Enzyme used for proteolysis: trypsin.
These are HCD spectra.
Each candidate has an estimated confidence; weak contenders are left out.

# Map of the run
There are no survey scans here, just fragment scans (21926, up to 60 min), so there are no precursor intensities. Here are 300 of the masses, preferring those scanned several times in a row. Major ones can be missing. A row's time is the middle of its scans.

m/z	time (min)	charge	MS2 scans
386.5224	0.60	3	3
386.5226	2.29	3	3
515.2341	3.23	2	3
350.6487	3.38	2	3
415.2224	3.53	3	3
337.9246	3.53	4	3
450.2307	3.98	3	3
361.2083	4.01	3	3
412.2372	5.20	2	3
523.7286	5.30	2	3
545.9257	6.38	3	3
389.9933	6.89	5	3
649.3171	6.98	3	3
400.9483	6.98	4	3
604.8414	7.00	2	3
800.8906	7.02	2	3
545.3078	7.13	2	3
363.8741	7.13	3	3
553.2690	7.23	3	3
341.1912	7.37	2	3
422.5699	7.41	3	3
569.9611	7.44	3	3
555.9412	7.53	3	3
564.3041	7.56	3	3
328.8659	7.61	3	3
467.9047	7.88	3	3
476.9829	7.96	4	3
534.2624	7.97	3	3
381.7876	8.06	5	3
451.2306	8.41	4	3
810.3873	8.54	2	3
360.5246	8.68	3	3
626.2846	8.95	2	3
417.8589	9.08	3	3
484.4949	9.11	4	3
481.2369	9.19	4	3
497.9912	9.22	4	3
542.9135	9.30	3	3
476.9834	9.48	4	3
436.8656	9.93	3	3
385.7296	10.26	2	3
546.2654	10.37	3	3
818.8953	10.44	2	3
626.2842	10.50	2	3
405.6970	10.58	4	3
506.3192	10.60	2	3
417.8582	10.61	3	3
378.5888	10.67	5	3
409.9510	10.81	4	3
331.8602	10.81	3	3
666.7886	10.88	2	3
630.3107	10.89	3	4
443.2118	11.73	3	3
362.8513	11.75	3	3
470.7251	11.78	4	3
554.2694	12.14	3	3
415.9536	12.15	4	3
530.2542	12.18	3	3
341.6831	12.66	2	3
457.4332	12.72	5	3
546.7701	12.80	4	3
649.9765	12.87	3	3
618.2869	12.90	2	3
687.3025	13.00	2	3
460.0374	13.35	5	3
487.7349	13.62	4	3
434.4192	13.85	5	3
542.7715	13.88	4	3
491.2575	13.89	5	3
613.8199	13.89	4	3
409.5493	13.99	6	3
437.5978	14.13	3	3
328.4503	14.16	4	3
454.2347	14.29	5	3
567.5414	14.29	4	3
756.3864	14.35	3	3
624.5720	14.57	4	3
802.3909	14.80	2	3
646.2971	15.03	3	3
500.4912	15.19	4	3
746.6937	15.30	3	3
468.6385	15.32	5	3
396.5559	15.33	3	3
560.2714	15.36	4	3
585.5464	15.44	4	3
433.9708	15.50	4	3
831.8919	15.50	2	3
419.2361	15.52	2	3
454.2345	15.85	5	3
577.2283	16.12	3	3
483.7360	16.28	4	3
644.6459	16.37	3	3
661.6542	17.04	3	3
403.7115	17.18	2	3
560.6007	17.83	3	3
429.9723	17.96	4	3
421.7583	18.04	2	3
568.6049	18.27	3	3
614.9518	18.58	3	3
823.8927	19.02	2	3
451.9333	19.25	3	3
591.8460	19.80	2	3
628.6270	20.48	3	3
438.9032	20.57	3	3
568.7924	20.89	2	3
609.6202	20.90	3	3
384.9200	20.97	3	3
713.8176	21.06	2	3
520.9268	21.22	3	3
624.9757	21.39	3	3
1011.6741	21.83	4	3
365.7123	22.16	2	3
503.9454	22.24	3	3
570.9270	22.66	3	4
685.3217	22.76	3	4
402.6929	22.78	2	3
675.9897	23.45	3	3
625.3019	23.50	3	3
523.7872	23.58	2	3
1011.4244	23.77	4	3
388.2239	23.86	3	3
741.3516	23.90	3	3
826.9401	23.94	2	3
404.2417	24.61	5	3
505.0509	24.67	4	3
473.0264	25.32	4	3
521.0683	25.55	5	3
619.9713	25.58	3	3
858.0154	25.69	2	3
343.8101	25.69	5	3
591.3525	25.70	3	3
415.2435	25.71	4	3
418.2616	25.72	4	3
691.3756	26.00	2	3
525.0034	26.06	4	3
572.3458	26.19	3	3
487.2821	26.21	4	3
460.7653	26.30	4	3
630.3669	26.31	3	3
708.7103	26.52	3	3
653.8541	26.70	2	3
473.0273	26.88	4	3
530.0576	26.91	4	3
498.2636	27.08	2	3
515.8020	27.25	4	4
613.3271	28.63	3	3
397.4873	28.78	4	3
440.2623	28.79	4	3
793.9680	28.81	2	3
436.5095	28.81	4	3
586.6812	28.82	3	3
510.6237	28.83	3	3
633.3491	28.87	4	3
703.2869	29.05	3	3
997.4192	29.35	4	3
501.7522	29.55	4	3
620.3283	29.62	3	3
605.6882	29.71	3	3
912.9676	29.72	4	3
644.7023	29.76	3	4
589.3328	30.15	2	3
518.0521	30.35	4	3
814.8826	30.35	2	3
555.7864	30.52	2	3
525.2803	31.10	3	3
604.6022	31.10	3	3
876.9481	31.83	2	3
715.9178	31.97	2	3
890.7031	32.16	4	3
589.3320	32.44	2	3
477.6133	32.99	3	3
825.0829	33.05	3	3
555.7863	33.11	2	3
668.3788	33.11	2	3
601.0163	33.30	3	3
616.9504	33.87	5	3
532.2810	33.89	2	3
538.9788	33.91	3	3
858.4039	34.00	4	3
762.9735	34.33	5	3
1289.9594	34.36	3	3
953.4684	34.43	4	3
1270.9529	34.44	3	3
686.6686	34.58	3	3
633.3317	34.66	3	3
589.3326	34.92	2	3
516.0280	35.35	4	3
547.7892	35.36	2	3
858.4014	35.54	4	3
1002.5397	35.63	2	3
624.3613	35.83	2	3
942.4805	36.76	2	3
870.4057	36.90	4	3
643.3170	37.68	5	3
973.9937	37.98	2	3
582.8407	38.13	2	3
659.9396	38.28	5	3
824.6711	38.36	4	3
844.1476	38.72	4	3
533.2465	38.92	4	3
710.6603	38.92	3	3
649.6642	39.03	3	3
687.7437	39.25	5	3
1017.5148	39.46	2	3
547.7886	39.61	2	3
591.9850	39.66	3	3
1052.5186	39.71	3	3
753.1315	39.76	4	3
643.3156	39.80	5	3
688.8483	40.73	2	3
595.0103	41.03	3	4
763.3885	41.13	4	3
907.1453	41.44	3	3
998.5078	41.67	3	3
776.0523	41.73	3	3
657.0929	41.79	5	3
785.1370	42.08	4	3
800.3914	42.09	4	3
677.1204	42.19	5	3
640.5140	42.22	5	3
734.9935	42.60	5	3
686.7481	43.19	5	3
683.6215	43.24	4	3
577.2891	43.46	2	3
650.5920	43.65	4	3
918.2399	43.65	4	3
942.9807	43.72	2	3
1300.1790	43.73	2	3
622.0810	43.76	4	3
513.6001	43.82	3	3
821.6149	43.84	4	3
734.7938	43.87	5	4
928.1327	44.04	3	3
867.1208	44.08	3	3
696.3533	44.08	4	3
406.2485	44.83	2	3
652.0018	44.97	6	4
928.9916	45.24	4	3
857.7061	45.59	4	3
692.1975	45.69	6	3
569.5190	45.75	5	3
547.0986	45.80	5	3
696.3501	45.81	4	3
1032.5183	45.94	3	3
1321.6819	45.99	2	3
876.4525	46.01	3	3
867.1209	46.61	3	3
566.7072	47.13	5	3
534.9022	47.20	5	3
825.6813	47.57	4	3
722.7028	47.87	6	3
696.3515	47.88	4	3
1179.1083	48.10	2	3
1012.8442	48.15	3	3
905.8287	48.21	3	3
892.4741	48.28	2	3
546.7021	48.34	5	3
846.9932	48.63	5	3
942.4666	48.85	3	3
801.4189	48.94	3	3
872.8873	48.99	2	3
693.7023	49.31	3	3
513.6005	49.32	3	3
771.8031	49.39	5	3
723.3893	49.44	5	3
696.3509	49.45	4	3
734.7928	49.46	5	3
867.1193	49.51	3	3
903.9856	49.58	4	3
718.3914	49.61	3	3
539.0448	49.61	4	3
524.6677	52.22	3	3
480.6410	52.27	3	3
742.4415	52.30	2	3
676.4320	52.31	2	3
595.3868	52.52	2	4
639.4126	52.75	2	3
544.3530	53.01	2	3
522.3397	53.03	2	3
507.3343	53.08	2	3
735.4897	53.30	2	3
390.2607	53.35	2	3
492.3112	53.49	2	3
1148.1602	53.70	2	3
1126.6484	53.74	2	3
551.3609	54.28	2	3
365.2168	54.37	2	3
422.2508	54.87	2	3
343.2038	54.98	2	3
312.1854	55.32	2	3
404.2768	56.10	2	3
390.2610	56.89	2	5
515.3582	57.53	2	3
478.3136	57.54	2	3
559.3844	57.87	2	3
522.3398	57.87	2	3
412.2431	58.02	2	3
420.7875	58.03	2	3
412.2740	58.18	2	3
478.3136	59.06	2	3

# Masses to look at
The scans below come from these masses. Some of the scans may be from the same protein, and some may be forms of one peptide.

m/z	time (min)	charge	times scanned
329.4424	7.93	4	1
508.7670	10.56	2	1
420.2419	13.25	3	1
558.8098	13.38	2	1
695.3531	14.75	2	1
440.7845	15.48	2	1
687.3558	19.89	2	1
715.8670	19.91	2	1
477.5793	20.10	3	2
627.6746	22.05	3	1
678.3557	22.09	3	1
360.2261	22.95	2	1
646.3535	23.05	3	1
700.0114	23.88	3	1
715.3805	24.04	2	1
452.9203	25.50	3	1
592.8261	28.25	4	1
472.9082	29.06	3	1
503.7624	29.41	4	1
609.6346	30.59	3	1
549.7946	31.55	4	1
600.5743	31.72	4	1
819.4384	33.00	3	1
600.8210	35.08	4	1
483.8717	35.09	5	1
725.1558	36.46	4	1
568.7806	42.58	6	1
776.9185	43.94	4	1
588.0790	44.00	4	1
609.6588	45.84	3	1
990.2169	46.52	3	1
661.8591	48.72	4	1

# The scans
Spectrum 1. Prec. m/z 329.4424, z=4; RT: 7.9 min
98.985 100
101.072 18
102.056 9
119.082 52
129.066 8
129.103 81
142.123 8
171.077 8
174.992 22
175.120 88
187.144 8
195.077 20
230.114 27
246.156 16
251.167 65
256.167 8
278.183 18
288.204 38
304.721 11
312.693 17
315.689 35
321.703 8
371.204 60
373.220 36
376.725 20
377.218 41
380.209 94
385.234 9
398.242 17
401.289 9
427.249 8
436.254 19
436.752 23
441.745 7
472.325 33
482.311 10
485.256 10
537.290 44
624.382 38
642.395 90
Potential peptides: {"LKSNIEEVRAR": "confident, 99%"}
Peak labels: y6++ 380.209, y1 175.120, y4++ 251.167, y6-H2O++ 371.204, y9++ 537.290, y5++ 315.689, y7++ 436.752, y2 246.156, y8-NH3++ 485.256, imm. E 102.056, y3-NH3 385.234

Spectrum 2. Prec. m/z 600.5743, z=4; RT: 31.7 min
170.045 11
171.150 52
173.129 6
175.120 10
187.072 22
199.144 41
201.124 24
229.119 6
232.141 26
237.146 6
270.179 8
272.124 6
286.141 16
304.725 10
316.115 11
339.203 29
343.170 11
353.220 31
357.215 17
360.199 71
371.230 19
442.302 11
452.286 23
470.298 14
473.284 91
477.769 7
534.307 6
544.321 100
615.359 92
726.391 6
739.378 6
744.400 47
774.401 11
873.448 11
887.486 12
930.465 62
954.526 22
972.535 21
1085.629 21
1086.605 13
Potential peptides: {"VVINKDTTTIIDGVGEEAAIQGR": "confident, 99%"}
Peak labels: y5 544.321, y6 615.359, y4 473.284, y3 360.199, y9 930.465, a2 171.150, y7 744.400, b2 199.144, y2 232.141, internal ID-CO 201.124, b9-H2O 954.526, internal GE 187.072, b9 972.535, b10 1085.629, internal IDG 286.141, y3-NH3 343.170, y8 873.448, internal GEE 316.115, y1 175.120, b9-H2O++ 477.769, y7-H2O 726.391, y4++ 237.146, internal ID 229.119, b10-H2O++ 534.307, internal DGV 272.124

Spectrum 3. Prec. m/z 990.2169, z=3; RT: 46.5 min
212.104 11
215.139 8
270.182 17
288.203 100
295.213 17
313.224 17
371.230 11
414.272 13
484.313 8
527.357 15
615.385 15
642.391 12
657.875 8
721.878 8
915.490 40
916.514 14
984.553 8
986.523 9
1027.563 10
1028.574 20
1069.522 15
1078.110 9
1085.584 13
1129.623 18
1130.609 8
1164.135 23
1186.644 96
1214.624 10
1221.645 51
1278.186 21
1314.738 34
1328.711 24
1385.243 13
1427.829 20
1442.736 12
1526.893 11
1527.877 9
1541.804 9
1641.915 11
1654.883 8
Potential peptides: {"AKLTLN[Deamidated]GDTAVELDVLKGTLGQDVIDIR": "confident, 99%"}
Peak labels: y2 288.203, y11 1186.644, y23++ 1221.645, b9 915.490, y12 1314.738, y25++ 1328.711, y22++ 1164.135, y24++ 1278.186, y13 1427.829, y9 1028.574, y10 1129.623, b3-H2O 295.213, b3 313.224, y5 615.385, b5 527.357, b11 1085.584, b4 414.272, y26++ 1385.243, b14 1442.736, b6 642.391, y15 1641.915, y14 1526.893, b12 1214.624, b20++ 1027.563, b15 1541.804, y20++ 1078.110, b10 986.523, b16 1654.883, b14++ 721.878, y12++ 657.875, internal LT 215.139, precursor-NH3+++ 984.553

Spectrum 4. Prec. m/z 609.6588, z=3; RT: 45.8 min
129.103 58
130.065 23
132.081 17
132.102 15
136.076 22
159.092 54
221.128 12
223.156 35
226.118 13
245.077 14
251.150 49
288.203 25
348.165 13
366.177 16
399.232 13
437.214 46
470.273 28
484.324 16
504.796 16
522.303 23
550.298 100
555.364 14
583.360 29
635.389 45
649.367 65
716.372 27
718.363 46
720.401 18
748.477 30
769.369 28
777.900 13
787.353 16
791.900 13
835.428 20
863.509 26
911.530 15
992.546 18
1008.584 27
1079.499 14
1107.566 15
Potential peptides: {"HLDALVADEDLSRFIL": "confident, 99%"}
Peak labels: b5 550.298, b6 649.367, b2 251.150, b13++ 718.363, b4 437.214, y5 635.389, a2 223.156, y6 748.477, y7 863.509, a5 522.303, b8 835.428, y8 992.546, b7 720.401, b3 366.177, y1 132.102, y9 1107.566, internal DE 245.077, b10 1079.499, b14++ 791.900, b3-H2O 348.165

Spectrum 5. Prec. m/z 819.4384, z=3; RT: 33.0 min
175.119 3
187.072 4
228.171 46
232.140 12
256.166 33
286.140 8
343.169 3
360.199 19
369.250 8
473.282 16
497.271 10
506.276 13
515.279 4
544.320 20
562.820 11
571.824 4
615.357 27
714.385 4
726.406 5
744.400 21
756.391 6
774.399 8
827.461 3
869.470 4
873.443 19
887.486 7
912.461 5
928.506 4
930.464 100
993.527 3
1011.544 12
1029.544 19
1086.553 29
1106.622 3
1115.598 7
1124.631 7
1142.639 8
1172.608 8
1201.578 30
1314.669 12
Against scan 2, the neutral mass is about 57.03 Da heavier. Shared peaks include scan 2's y2, y3, y4, y5, y6, y7, y8 and y9. Moved by the same mass: scan 2's b2 to 256.166, b10 to 1142.639.
Potential peptides: {"[Carbamidomethyl]-VVINKDTTTIIDGVGEEAAIQGR": "likely, 70%", "something else": "unlikely, 30%"}
Peak labels: y9 930.464, a2 228.171, b2 256.166, y12 1201.578, y11 1086.553, y6 615.357, y7 744.400, y5 544.320, y8 873.443, y3 360.199, y4 473.282, b9-H2O++ 506.276, y2 232.140, y13 1314.669, b9-H2O 1011.544, b10-H2O++ 562.820, b10 1142.639, internal IDG 286.140, b3 369.250, b10-H2O 1124.631, y15-NH3++ 756.391, y9-H2O 912.461, b10++ 571.824, b13++ 714.385, b9++ 515.279, internal GE 187.072, b8 928.506, b7 827.461, y1 175.119, y3-NH3 343.169

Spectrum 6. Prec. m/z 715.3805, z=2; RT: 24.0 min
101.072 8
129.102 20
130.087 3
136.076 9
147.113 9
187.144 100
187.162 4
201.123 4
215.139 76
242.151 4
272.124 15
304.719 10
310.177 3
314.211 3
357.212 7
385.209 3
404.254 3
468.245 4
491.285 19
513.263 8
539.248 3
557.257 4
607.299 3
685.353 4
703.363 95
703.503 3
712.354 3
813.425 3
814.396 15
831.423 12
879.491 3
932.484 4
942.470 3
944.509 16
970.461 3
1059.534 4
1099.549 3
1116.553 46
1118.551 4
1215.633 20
Potential peptides: {"TLVGDLQPDSGTVK": "confident, 99%"}
Peak labels: a2 187.144, y7 703.363, b2 215.139, y11 1116.553, y1-H2O 129.102, y12 1215.633, y5 491.285, y9 944.509, y8-NH3 814.396, internal VGD 272.124, y8 831.423, y1 147.113, imm. Q 101.072, y10 1059.534, internal LQ 242.151, b5-H2O 468.245, internal TV 201.123, y7-H2O 685.353, internal PDSGTV 557.257, internal LVGD 385.209, y1-NH3 130.087, b3 314.211, y4 404.254

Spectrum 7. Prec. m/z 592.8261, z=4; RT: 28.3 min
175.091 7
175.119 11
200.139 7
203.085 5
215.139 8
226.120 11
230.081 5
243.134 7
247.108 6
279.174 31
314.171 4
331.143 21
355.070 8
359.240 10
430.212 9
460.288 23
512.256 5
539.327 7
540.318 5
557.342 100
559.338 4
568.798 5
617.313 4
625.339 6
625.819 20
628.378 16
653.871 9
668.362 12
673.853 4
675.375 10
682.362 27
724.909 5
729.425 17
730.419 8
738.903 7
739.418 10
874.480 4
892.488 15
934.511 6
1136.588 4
Potential peptides: {"MAQVVDKHQVNILYTAPTAIR": "confident, 99%"}
Peak labels: y5 557.342, y5++ 279.174, b12++ 682.362, y4 460.288, b3 331.143, b11++ 625.819, y7 729.425, y6 628.378, y8 892.488, y1 175.119, y3 359.240, b4 430.212, y13++ 730.419, y5-H2O 539.327, a2 175.091, b13++ 738.903, b2 203.085, b10++ 568.798, y5-NH3 540.318, b5-NH3 512.256, y8-H2O 874.480, internal VVD 314.171, b12-NH3++ 673.853, b10 1136.588

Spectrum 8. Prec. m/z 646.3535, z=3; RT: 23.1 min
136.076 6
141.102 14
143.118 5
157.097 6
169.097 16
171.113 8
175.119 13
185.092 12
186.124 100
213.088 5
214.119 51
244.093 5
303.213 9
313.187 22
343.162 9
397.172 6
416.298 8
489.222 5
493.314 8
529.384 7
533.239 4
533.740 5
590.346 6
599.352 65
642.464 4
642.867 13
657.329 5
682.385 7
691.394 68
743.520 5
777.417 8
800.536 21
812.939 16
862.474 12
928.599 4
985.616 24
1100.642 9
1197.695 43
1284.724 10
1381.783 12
Potential peptides: {"NVVAGDPSPDGQGTLLIKR": "confident, 99%"}
Peak labels: a2 186.124, y13++ 691.394, y11++ 599.352, b2 214.119, y11 1197.695, y9 985.616, b3 313.187, y7 800.536, y16++ 812.939, y12++ 642.867, y1 175.119, y17++ 862.474, y13 1381.783, internal PS 185.092, y12 1284.724, internal VAGD 343.162, y2 303.213, y10 1100.642, internal VA 171.113, y3 416.298, y9++ 493.314, y15++ 777.417, y4 529.384, y13-H2O++ 682.385, internal PS-CO 157.097, y11-H2O++ 590.346, internal DPSP 397.172, internal VA-CO 143.118, internal DP 213.088, internal AGD 244.093, y6 743.520, y5 642.464, y8 928.599

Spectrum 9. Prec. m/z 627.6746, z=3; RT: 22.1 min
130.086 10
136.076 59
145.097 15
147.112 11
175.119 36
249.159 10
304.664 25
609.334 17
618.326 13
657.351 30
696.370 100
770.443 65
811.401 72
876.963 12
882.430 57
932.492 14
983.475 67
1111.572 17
Potential peptides: {"KGLADTALKTAN[Deamidated]SGYLTR": "confident, 99%"}
Peak labels: y6 696.370, y7 811.401, y9 983.475, b8 770.443, imm. Y 136.076, y8 882.430, y1 175.119, b7 657.351, y10 1111.572, y5 609.334, y17++ 876.963

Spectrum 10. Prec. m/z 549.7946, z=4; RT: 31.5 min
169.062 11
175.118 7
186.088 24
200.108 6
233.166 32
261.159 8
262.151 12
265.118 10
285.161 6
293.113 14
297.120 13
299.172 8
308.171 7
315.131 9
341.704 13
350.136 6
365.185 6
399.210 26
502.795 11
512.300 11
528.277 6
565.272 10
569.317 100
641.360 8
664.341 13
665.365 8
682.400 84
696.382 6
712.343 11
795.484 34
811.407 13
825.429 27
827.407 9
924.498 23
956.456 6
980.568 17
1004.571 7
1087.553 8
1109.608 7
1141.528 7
Potential peptides: {"LFLGHGAEVYEGQIIGIHSR": "confident, 99%"}
Peak labels: y5 569.317, y6 682.400, y7 795.484, a2 233.166, b8 825.429, y3 399.210, internal GQ 186.088, b9 924.498, y9 980.568, internal YE 293.113, y6++ 341.704, internal EGQ-H2O 297.120, y2 262.151, y4 512.300, internal YE-CO 265.118, internal EGQ 315.131, b2 261.159, internal GQI 299.172, y6-NH3 665.365, b10 1087.553, internal LGH 308.171, y1 175.118, y10 1109.608, y3++ 200.108, internal YEG 350.136, y5++ 285.161, b7 696.382

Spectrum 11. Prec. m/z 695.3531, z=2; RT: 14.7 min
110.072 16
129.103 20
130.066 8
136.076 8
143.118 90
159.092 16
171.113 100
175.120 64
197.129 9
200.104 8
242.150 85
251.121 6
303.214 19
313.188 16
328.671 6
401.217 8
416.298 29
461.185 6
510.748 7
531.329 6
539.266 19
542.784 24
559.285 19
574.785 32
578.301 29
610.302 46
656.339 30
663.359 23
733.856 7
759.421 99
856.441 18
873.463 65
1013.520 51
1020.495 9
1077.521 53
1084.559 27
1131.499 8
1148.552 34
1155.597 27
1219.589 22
Potential peptides: {"AVAAGM[Oxidation]NPMDLKR": "confident, 99%"}
Peak labels: b2 171.113, y6 759.421, a2 143.118, b3 242.150, y7 873.463, y1 175.120, y9 1077.521, y9-CH4SO 1013.520, y11++ 610.302, y10 1148.552, y10++ 574.785, y11-CH4SO++ 578.301, y3 416.298, y10-CH4SO 1084.559, y11-CH4SO 1155.597, y10-CH4SO++ 542.784, precursor-CH4SO++ 663.359, y11 1219.589, y2 303.214, y9++ 539.266, y7-NH3 856.441, b4 313.188, y8 1020.495, internal AAG 200.104, y8++ 510.748, y4 531.329

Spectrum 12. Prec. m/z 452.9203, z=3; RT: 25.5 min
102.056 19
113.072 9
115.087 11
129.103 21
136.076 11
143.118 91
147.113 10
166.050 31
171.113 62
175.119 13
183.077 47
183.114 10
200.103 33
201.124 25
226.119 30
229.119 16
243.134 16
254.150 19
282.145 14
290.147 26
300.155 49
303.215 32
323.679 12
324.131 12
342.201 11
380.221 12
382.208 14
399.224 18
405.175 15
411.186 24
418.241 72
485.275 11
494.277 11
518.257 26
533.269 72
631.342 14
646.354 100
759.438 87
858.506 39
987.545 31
Potential peptides: {"AQGIEVLLDDRK": "confident, 99%"}
Peak labels: y5 646.354, internal GI-CO 143.118, y6 759.438, y4 533.269, y3 418.241, internal GI 171.113, internal GIE 300.155, b2-NH3 183.077, y7 858.506, b2 200.103, y2 303.215, y8 987.545, internal EV-CO 201.124, y1-H2O 129.103, imm. E 102.056, internal GIEV 399.224, internal EV 229.119, internal IE 243.134, internal GIE-H2O 282.145, y6++ 380.221, y5++ 323.679, y8++ 494.277, y8-H2O++ 485.275, internal IEV 342.201, y1 147.113

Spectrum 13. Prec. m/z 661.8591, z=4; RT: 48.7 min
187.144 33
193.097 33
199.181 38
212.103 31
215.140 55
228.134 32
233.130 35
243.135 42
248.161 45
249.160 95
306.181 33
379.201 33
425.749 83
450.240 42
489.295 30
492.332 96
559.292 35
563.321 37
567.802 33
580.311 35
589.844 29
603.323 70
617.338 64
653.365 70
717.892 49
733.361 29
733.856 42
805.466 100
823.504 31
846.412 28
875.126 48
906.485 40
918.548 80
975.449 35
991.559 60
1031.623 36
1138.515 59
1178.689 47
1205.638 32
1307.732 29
Potential peptides: {"KIIHPMGEIDAMEFLINKLAMTK via the M+1 peak": "confident, 99%"}
Peak labels: y7 805.466, b4 492.332, y8 918.548, b11++ 603.323, internal EI-CO 215.140, y10 1178.689, y2 248.161, y4 450.240, internal EI 243.135, b13++ isotope 733.856, b8 906.485, y5 563.321, y9 1031.623, b10-NH3++ 559.292, b10++ 567.802, y3 379.201, b11 1205.638, internal IN 228.134, b13++ 733.361, y11 1307.732, y10++ 589.844

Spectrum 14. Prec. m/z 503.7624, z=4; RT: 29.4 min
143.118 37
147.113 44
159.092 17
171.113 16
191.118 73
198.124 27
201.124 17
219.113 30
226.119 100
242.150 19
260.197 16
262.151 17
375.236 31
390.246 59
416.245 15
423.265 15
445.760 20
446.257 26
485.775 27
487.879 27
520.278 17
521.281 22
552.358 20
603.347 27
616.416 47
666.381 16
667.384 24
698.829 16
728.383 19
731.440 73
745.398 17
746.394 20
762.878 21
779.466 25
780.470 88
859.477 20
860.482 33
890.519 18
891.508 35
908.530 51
Potential peptides: {"FAGLVKDFNC[Carbamidomethyl]EDIISRK": "confident, 99%"}
Peak labels: a2 191.118, y6 731.440, y3 390.246, y5 616.416, y1 147.113, y7 860.482, b2 219.113, y12++ 762.878, internal AGL 242.150, y11++ 698.829

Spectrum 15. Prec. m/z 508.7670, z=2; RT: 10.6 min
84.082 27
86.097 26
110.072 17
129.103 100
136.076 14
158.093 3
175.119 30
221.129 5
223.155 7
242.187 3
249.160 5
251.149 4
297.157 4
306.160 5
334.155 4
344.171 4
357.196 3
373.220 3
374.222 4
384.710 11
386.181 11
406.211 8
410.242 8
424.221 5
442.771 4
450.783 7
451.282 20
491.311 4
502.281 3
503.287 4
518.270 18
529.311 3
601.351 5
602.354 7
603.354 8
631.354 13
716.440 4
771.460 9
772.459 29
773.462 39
Potential peptides: {"TFHIGGAASR": "likely, 75%", "something else": "unlikely, 25%"}
Peak labels: y1 175.119, imm. L/I 86.097, y6 518.270, imm. H 110.072, y7 631.354, y8++ 384.710, b3 386.181, a2 221.129, y1-NH3 158.093

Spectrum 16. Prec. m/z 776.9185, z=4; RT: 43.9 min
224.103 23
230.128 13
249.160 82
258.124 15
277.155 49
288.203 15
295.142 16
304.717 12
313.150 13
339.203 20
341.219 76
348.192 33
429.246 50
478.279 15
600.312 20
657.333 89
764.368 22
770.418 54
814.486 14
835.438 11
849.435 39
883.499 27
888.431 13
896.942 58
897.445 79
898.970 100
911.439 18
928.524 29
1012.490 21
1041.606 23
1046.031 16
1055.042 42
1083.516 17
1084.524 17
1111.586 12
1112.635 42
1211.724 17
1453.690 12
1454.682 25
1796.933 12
Potential peptides: {"FSTGFKEFDRVLGGGVVPGSAILIGGNPGAGK": "probable, 90%"}
Peak labels: b17++ 898.970, y8 657.333, y9 770.418, y5 429.246, b21++ 1055.042, b16++ 849.435, y10 883.499, y7 600.312, b21-H2O++ 1046.031, internal PGSA 313.150, b17 1796.933, b22++ 1111.586
Probable second peptide in the scan: IVQVALNGLENILR/2 at m/z 776.46, with y2 288.203, b3 341.219, y8 928.524, y9 1041.606, y10 1112.635

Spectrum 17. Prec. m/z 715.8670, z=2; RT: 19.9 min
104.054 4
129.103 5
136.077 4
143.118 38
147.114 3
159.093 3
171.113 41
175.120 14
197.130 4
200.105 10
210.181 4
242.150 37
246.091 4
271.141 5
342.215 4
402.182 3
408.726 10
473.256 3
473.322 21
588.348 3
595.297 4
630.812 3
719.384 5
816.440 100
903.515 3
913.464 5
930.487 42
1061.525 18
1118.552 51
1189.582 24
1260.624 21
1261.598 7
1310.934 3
Relative to scan 11, the neutral mass is about 41.03 Da heavier. Shared peaks include scan 11's b2, b3 and y1. Moved by the same mass, divided by the ion's charge: that scan's y8 to 1061.525, y9 to 1118.552, y10 to 1189.582, y10++ to 595.297, y11 to 1260.624.
Potential peptides: {"AVAAGMNPMDLK[Carbamidomethyl]R": "likely, 75%", "something else": "unlikely, 25%"}
Peak labels: y6 816.440, y9 1118.552, y7 930.487, b2 171.113, a2 143.118, b3 242.150, y10 1189.582, y11 1260.624, y3 473.322, y8 1061.525, y1 175.120, y6++ 408.726, internal AAG 200.105, y5 719.384, y7-NH3 913.464, imm. M 104.054, y10++ 595.297, internal MN 246.091, y4 588.348, y11++ 630.812

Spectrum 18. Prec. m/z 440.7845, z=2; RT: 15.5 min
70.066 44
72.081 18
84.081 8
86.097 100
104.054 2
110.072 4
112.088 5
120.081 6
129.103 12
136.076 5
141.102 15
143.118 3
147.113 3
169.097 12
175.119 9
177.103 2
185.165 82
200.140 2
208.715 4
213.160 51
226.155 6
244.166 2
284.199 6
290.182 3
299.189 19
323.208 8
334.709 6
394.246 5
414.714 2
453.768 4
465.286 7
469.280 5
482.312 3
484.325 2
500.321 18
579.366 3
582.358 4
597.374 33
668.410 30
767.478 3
Potential peptides: {"IVAPPKAGK": "confident, 99%"}
Peak labels: imm. L/I 86.097, a2 185.165, b2 213.160, imm. P 70.066, y6 597.374, y7 668.410, y6++ 299.189, imm. V 72.081, y5 500.321, internal AP-CO 141.102, internal AP 169.097, y1-H2O 129.103, imm. K-NH3 84.081, internal PPK 323.208, y7++ 334.709, b3 284.199, internal PK 226.155, internal APPK 394.246, y1 147.113, y8 767.478, internal KA 200.140

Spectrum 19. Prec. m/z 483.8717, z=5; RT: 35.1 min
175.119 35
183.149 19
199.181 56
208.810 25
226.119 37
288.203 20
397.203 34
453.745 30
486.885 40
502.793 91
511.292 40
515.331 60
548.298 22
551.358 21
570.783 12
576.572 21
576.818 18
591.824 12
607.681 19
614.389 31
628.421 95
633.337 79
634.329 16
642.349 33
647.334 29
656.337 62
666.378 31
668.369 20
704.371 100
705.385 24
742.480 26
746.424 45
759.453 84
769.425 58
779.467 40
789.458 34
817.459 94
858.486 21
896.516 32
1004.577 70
Potential peptides: {"LIARDEALHLTGTQHMLNLLR": "probable, 90%"}
Peak labels: y5 628.421, y6 759.453, y11-H2O++ 633.337, y4 515.331, b7 769.425, a2 199.181, y1 175.119, y11++ 642.349, y7 896.516, y2 288.203, y10++ 591.824

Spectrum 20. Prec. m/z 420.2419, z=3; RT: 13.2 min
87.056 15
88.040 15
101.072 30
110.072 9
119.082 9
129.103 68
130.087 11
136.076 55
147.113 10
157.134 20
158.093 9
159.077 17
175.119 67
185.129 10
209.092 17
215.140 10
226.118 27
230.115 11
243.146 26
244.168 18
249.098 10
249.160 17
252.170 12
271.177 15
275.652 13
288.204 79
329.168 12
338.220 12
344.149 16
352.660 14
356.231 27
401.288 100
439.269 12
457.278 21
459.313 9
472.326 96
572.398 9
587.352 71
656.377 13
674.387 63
Potential peptides: {"[Carbamidomethyl]-GKLTNTADLIR": "possible, 60%", "GK[Carbamidomethyl]LTNTADLIR": "unlikely, 10%", "something else": "unlikely, 30%"}
The fragments leave the site open.
Peak labels for the leading candidate: y3 401.288, y2 288.204, y5 587.352, y1 175.119, b2-NH3 226.118, b3 356.231, b2 243.146, b4 457.278, imm. D 88.040, y2-NH3 271.177, a1 87.056, b3-H2O 338.220, b4-H2O 439.269, internal LT 215.140, y1-NH3 158.093

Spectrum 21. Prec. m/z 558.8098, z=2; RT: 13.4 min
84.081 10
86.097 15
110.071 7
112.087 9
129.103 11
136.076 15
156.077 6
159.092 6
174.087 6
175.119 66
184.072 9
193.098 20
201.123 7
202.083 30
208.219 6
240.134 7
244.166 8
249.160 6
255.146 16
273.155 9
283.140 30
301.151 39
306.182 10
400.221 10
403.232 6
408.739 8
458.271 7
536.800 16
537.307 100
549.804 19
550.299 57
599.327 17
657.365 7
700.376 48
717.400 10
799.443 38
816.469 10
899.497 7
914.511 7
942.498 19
Potential peptides: {"[Carbamyl]-GTVVTGRVER": "probable, 85%", "something else": "unlikely, 15%"}
Peak labels: y1 175.119, precursor-NH3++ 550.299, y6-NH3 700.376, b3 301.151, y7-NH3 799.443, b2 202.083, b3-H2O 283.140, precursor-H2O++ 549.804, b9 942.498, y5-NH3 599.327, y6 717.400, b4 400.221, y7 816.469, imm. R-NH3 112.087, b2-H2O 184.072, a3 273.155, y7++ 408.739, y8++ 458.271, a9 914.511, internal TV 201.123, a2 174.087, y3 403.232

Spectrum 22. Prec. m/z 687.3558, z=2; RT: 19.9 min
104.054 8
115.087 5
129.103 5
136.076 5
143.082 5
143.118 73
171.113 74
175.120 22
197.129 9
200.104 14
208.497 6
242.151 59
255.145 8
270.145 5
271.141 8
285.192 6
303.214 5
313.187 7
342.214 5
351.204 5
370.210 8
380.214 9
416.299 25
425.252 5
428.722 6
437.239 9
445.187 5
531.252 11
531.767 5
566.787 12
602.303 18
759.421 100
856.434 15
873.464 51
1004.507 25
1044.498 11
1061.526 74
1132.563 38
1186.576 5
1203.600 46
Relative to scan 11, the neutral mass is about 15.99 Da lighter. The peaks in common include that scan's b2, b3, b4, y1, y2, y3, y6 and y7. Moved by the same mass, divided by the ion's charge: scan 11's y8 to 1004.507, y9 to 1061.526, y10 to 1132.563, y10++ to 566.787, y11 to 1203.600.
Potential peptides: {"AVAAGMNPMDLKR": "confident, 99%"}
Peak labels: y6 759.421, b2 171.113, y9 1061.526, a2 143.118, b3 242.151, y7 873.464, y11 1203.600, y10 1132.563, y8 1004.507, y3 416.299, y1 175.120, y11++ 602.303, y7-NH3 856.434, internal AAG 200.104, y10++ 566.787, y9-NH3 1044.498, y6++ 380.214, y7++ 437.239, imm. M 104.054, b5 370.210, b4 313.187, a4 285.192, y7-NH3++ 428.722, internal AA-CO 115.087, y11-NH3 1186.576, y2 303.214, a5 342.214, internal AA 143.082

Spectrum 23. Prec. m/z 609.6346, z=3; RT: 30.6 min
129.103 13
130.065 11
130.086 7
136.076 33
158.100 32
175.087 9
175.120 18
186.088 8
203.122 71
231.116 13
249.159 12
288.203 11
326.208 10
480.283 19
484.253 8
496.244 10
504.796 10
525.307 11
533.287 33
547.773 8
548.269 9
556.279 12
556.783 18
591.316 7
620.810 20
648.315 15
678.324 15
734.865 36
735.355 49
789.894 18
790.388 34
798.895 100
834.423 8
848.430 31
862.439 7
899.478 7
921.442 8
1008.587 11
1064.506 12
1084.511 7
Potential peptides: {"MVQLDRYSVSDMINR": "confident, 99%"}
Peak labels: y13++ 798.895, a2 203.122, y12++ 734.865, y13-NH3++ 790.388, imm. Y 136.076, y4 533.287, y14++ 848.430, y10++ 620.810, y13-H2O++ 789.894, y1 175.120, y5 648.315, y11++ 678.324, b2 231.116, y7 834.423, y8 921.442, y9 1084.511

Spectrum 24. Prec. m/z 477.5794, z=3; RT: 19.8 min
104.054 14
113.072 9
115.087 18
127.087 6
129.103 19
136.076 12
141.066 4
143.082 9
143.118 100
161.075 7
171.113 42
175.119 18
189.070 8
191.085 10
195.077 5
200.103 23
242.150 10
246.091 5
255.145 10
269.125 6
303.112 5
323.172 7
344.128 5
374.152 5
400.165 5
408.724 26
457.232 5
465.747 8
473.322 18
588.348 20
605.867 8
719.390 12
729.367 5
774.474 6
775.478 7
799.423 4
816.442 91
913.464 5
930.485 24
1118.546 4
Against scan 22, this peptide measures about 57.02 Da heavier. Recurring here: scan 22's b2, b3 and y1. Moved by the same mass, divided by the ion's charge: that scan's y3 to 473.322, y6 to 816.442, y6++ to 408.724, y7 to 930.485, y7++ to 465.747.
Potential peptides: {"AVAAGMNPMDLK[Carbamidomethyl]R": "likely, 70%", "something else": "unlikely, 30%"}
Peak labels: a2 143.118, y6 816.442, b2 171.113, y6++ 408.724, y7 930.485, internal AAG 200.103, y4 588.348, y1 175.119, y3 473.322, internal AA-CO 115.087, imm. M 104.054, y5 719.390, b3 242.150, internal AA 143.082, y7++ 465.747, internal GM 189.070, internal GM-CO 161.075, internal AGMN 374.152, internal GMN 303.112, internal MN 246.091, y7-NH3 913.464, internal PMD 344.128, internal GMNP 400.165, y7-NH3++ 457.232, y9 1118.546

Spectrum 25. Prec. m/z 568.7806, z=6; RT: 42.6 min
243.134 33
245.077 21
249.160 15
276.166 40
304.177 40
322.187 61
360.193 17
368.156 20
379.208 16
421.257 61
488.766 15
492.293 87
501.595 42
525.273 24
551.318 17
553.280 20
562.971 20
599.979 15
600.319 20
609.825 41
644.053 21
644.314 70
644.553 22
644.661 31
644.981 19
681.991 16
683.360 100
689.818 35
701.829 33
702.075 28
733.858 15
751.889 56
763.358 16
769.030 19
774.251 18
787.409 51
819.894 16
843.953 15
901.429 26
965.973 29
Potential peptides: {"HAIVAITEHMC[Carbamidomethyl]DVDELAHFIEKETGRETR": "confident, 99%"}
Peak labels: y11++ 683.360, b5 492.293, b3 322.187, b4 421.257, y12++ 751.889, y13++ 787.409, y12+++ 501.595, y10++ 609.825, y2 276.166, b3-H2O 304.177, b12++ 689.818, internal EL 243.134, y16++ 965.973, y22+++ 901.429, y13+++ 525.273, internal DE 245.077, y14+++ 562.971, internal TEH 368.156, y9++ 553.280, y5-H2O 600.319, y19+++ 769.030, y6++ 360.193, y8++ 488.766, y14++ 843.953

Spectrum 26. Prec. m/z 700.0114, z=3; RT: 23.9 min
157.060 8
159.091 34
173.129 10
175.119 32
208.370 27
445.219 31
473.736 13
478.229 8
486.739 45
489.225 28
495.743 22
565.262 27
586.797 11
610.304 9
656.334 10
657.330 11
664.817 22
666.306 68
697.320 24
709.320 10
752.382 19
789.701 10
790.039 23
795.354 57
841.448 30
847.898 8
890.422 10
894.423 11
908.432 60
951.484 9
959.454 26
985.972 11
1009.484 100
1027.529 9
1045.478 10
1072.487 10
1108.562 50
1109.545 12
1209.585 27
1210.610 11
Potential peptides: {"KFQYGQHTVTLETGMMAR": "confident, 99%"}
Peak labels: y9 1009.484, y6 666.306, y8 908.432, y7 795.354, y10 1108.562, b8-H2O++ 486.739, y1 175.119, b7++ 445.219, y11 1209.585, y5 565.262, y12-H2O++ 664.817, b8++ 495.743, b6 752.382, b10-H2O++ 586.797, y8-H2O 890.422, y15++ 847.898

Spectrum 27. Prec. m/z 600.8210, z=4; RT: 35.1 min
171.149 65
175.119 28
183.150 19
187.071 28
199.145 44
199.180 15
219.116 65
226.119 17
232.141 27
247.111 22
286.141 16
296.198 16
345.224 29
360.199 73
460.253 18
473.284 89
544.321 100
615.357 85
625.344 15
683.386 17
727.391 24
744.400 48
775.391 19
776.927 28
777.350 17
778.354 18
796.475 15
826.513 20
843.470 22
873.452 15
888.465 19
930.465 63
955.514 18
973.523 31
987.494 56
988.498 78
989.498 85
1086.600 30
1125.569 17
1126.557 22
Relative to scan 2, the neutral mass is about 0.99 Da heavier. Shared peaks include that scan's y2, y3, y4, y5, y6, y7, y8 and y9. Shifted by that mass: that scan's b9 to 973.523, b10 to 1086.600.
Potential peptides: {"VVIN[Deamidated]KDTTTIIDGVGEEAAIQGR": "probable, 90%"}
Peak labels: y5 544.321, y4 473.284, y6 615.357, y3 360.199, a2 171.149, y9 930.465, y7 744.400, b2 199.145, b9 973.523, b10 1086.600, internal GE 187.071, y1 175.119, y2 232.141, b14-NH3++ 727.391, b9-H2O 955.514, internal IDG 286.141, y8 873.452

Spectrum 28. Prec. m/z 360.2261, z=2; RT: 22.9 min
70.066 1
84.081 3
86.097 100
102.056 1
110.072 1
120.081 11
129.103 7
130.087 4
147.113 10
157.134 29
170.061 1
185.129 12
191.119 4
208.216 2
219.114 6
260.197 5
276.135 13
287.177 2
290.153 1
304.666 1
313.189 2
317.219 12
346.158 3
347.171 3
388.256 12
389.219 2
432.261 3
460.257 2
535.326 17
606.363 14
Potential peptides: {"LAFAGLK": "confident, 99%"}
Peak labels: imm. L/I 86.097, a2 157.134, y5 535.326, y6 606.363, internal FAG 276.135, y3 317.219, y4 388.256, b2 185.129, imm. F 120.081, y1 147.113, y1-H2O 129.103, internal AF 219.114, y2 260.197, internal AF-CO 191.119, y1-NH3 130.087, internal AFAG 347.171, a5 432.261, imm. K-NH3 84.081, internal FAGL 389.219, b5 460.257, internal AFA 290.153

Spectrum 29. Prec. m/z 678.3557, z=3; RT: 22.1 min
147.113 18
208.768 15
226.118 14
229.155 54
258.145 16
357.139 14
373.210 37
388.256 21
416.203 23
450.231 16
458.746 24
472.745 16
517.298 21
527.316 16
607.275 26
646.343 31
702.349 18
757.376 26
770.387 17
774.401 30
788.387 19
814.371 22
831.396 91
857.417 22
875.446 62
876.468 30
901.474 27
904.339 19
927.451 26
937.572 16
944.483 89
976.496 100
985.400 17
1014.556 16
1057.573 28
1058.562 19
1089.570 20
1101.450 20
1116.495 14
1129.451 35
Potential peptides: {"SGTRK[Carbamyl]EELLTTQEELQK": "likely, 65%", "[Carbamyl]-SGTRKEELLTTQEELQK": "unlikely, 25%"}
The fragments leave the site open.
Peak labels for the leading candidate: y8 976.496, b7 831.396, b8 944.483, y7 875.446, y5 646.343, y6 774.401, b9 1057.573, b8-NH3 927.451, y6-NH3 757.376, b7++ 416.203, b7-NH3 814.371, y3 388.256, y4 517.298, y9 1089.570, b6 702.349, y1 147.113, y2-NH3 258.145, b8++ 472.745

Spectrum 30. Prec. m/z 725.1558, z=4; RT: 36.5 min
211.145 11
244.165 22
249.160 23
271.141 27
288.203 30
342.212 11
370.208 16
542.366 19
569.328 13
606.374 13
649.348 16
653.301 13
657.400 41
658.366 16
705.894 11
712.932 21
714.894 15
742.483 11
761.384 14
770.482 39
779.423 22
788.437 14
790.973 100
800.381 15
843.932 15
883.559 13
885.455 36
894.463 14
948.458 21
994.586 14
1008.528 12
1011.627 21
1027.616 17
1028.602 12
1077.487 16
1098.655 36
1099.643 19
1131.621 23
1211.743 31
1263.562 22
Potential peptides: {"RFQKIDITEPSIEETVQIIN[Deamidated]GLKPK": "confident, 98%"}
Peak labels: y6 657.400, y7 770.482, b15-H2O++ 885.455, y11 1211.743, b9 1131.621, y2 244.165, b13++ 779.423, y9 1011.627, y5 542.366, b11-H2O++ 649.348, b11++ 658.366, b12++ 714.894, b14++ 843.932, y9-NH3 994.586, b6 788.437, b15++ 894.463, y8 883.559, y11++ 606.374, b12-H2O++ 705.894

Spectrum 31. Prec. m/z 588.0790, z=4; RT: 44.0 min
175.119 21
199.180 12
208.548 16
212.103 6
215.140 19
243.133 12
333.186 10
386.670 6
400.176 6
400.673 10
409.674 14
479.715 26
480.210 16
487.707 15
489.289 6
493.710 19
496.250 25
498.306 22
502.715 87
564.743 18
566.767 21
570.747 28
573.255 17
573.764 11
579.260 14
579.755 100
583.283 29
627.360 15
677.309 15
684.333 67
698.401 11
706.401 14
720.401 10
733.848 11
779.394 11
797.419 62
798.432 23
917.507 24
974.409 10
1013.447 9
Potential peptides: {"RDIIKDGILTQWLLTSYSAR": "confident, 99%"}
Peak labels: y6 684.333, y7 797.419, y5 583.283, y4 496.250, y16-H2O++ 917.507, b7 798.432, b4 498.306, y1 175.119, b11++ 627.360, y7-H2O 779.394, b12++ 720.401, y3 333.186

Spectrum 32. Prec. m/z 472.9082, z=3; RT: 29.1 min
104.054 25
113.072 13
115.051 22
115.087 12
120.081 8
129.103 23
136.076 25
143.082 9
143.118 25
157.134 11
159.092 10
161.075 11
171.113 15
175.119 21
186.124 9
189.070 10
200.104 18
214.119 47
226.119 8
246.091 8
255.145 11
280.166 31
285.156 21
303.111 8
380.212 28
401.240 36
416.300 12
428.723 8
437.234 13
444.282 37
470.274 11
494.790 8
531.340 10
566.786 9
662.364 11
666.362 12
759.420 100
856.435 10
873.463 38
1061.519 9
Relative to scan 22, the neutral mass is about 43.01 Da heavier. The peaks in common include that scan's y1, y3, y6, y6++, y7, y7++, y9 and y10++. Moved by the same mass: that scan's b2 to 214.119, b3 to 285.156.
Potential peptides: {"[Carbamyl]-AVAAGMNPMDLKR": "probable, 85%", "something else": "unlikely, 15%"}
Peak labels: y6 759.420, b2 214.119, y7 873.463, y6++ 380.212, internal VA-CO 143.118, imm. M 104.054, b1 115.051, y1 175.119, b3 285.156, internal AAG 200.104, internal VA 171.113, y7++ 437.234, y3 416.300, internal AA-CO 115.087, internal GM-CO 161.075, y5 662.364, y7-NH3 856.435, internal GM 189.070, y9 1061.519, internal AA 143.082, y10++ 566.786, a2 186.124, internal MN 246.091, internal GMN 303.111, y7-NH3++ 428.723

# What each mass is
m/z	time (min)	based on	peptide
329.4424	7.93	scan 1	LKSNIEEVRAR
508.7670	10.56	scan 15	TFHIGGAASR (uncertain)
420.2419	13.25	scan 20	[Carbamidomethyl]-GKLTNTADLIR (uncertain)
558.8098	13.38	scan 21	[Carbamyl]-GTVVTGRVER
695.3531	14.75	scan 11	AVAAGM[Oxidation]NPMDLKR
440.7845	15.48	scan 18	IVAPPKAGK
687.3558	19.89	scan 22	AVAAGMNPMDLKR
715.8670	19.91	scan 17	AVAAGMNPMDLK[Carbamidomethyl]R (uncertain)
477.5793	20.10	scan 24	AVAAGMNPMDLK[Carbamidomethyl]R (uncertain)
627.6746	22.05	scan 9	KGLADTALKTAN[Deamidated]SGYLTR
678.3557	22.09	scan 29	SGTRK[Carbamyl]EELLTTQEELQK (site uncertain)
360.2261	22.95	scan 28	LAFAGLK
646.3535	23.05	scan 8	NVVAGDPSPDGQGTLLIKR
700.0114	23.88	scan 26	KFQYGQHTVTLETGMMAR
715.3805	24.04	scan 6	TLVGDLQPDSGTVK
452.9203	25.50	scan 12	AQGIEVLLDDRK
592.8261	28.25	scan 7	MAQVVDKHQVNILYTAPTAIR
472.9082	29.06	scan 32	[Carbamyl]-AVAAGMNPMDLKR
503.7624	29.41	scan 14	FAGLVKDFNC[Carbamidomethyl]EDIISRK
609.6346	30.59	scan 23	MVQLDRYSVSDMINR
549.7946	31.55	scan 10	LFLGHGAEVYEGQIIGIHSR
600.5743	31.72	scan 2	VVINKDTTTIIDGVGEEAAIQGR
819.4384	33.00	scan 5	[Carbamidomethyl]-VVINKDTTTIIDGVGEEAAIQGR (uncertain)
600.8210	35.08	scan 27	VVIN[Deamidated]KDTTTIIDGVGEEAAIQGR
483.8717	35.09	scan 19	LIARDEALHLTGTQHMLNLLR
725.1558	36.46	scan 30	RFQKIDITEPSIEETVQIIN[Deamidated]GLKPK
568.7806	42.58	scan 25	HAIVAITEHMC[Carbamidomethyl]DVDELAHFIEKETGRETR
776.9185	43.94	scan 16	FSTGFKEFDRVLGGGVVPGSAILIGGNPGAGK
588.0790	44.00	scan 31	RDIIKDGILTQWLLTSYSAR
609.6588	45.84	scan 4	HLDALVADEDLSRFIL
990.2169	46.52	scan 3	AKLTLN[Deamidated]GDTAVELDVLKGTLGQDVIDIR
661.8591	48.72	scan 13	KIIHPMGEIDAMEFLINKLAMTK via the M+1 peak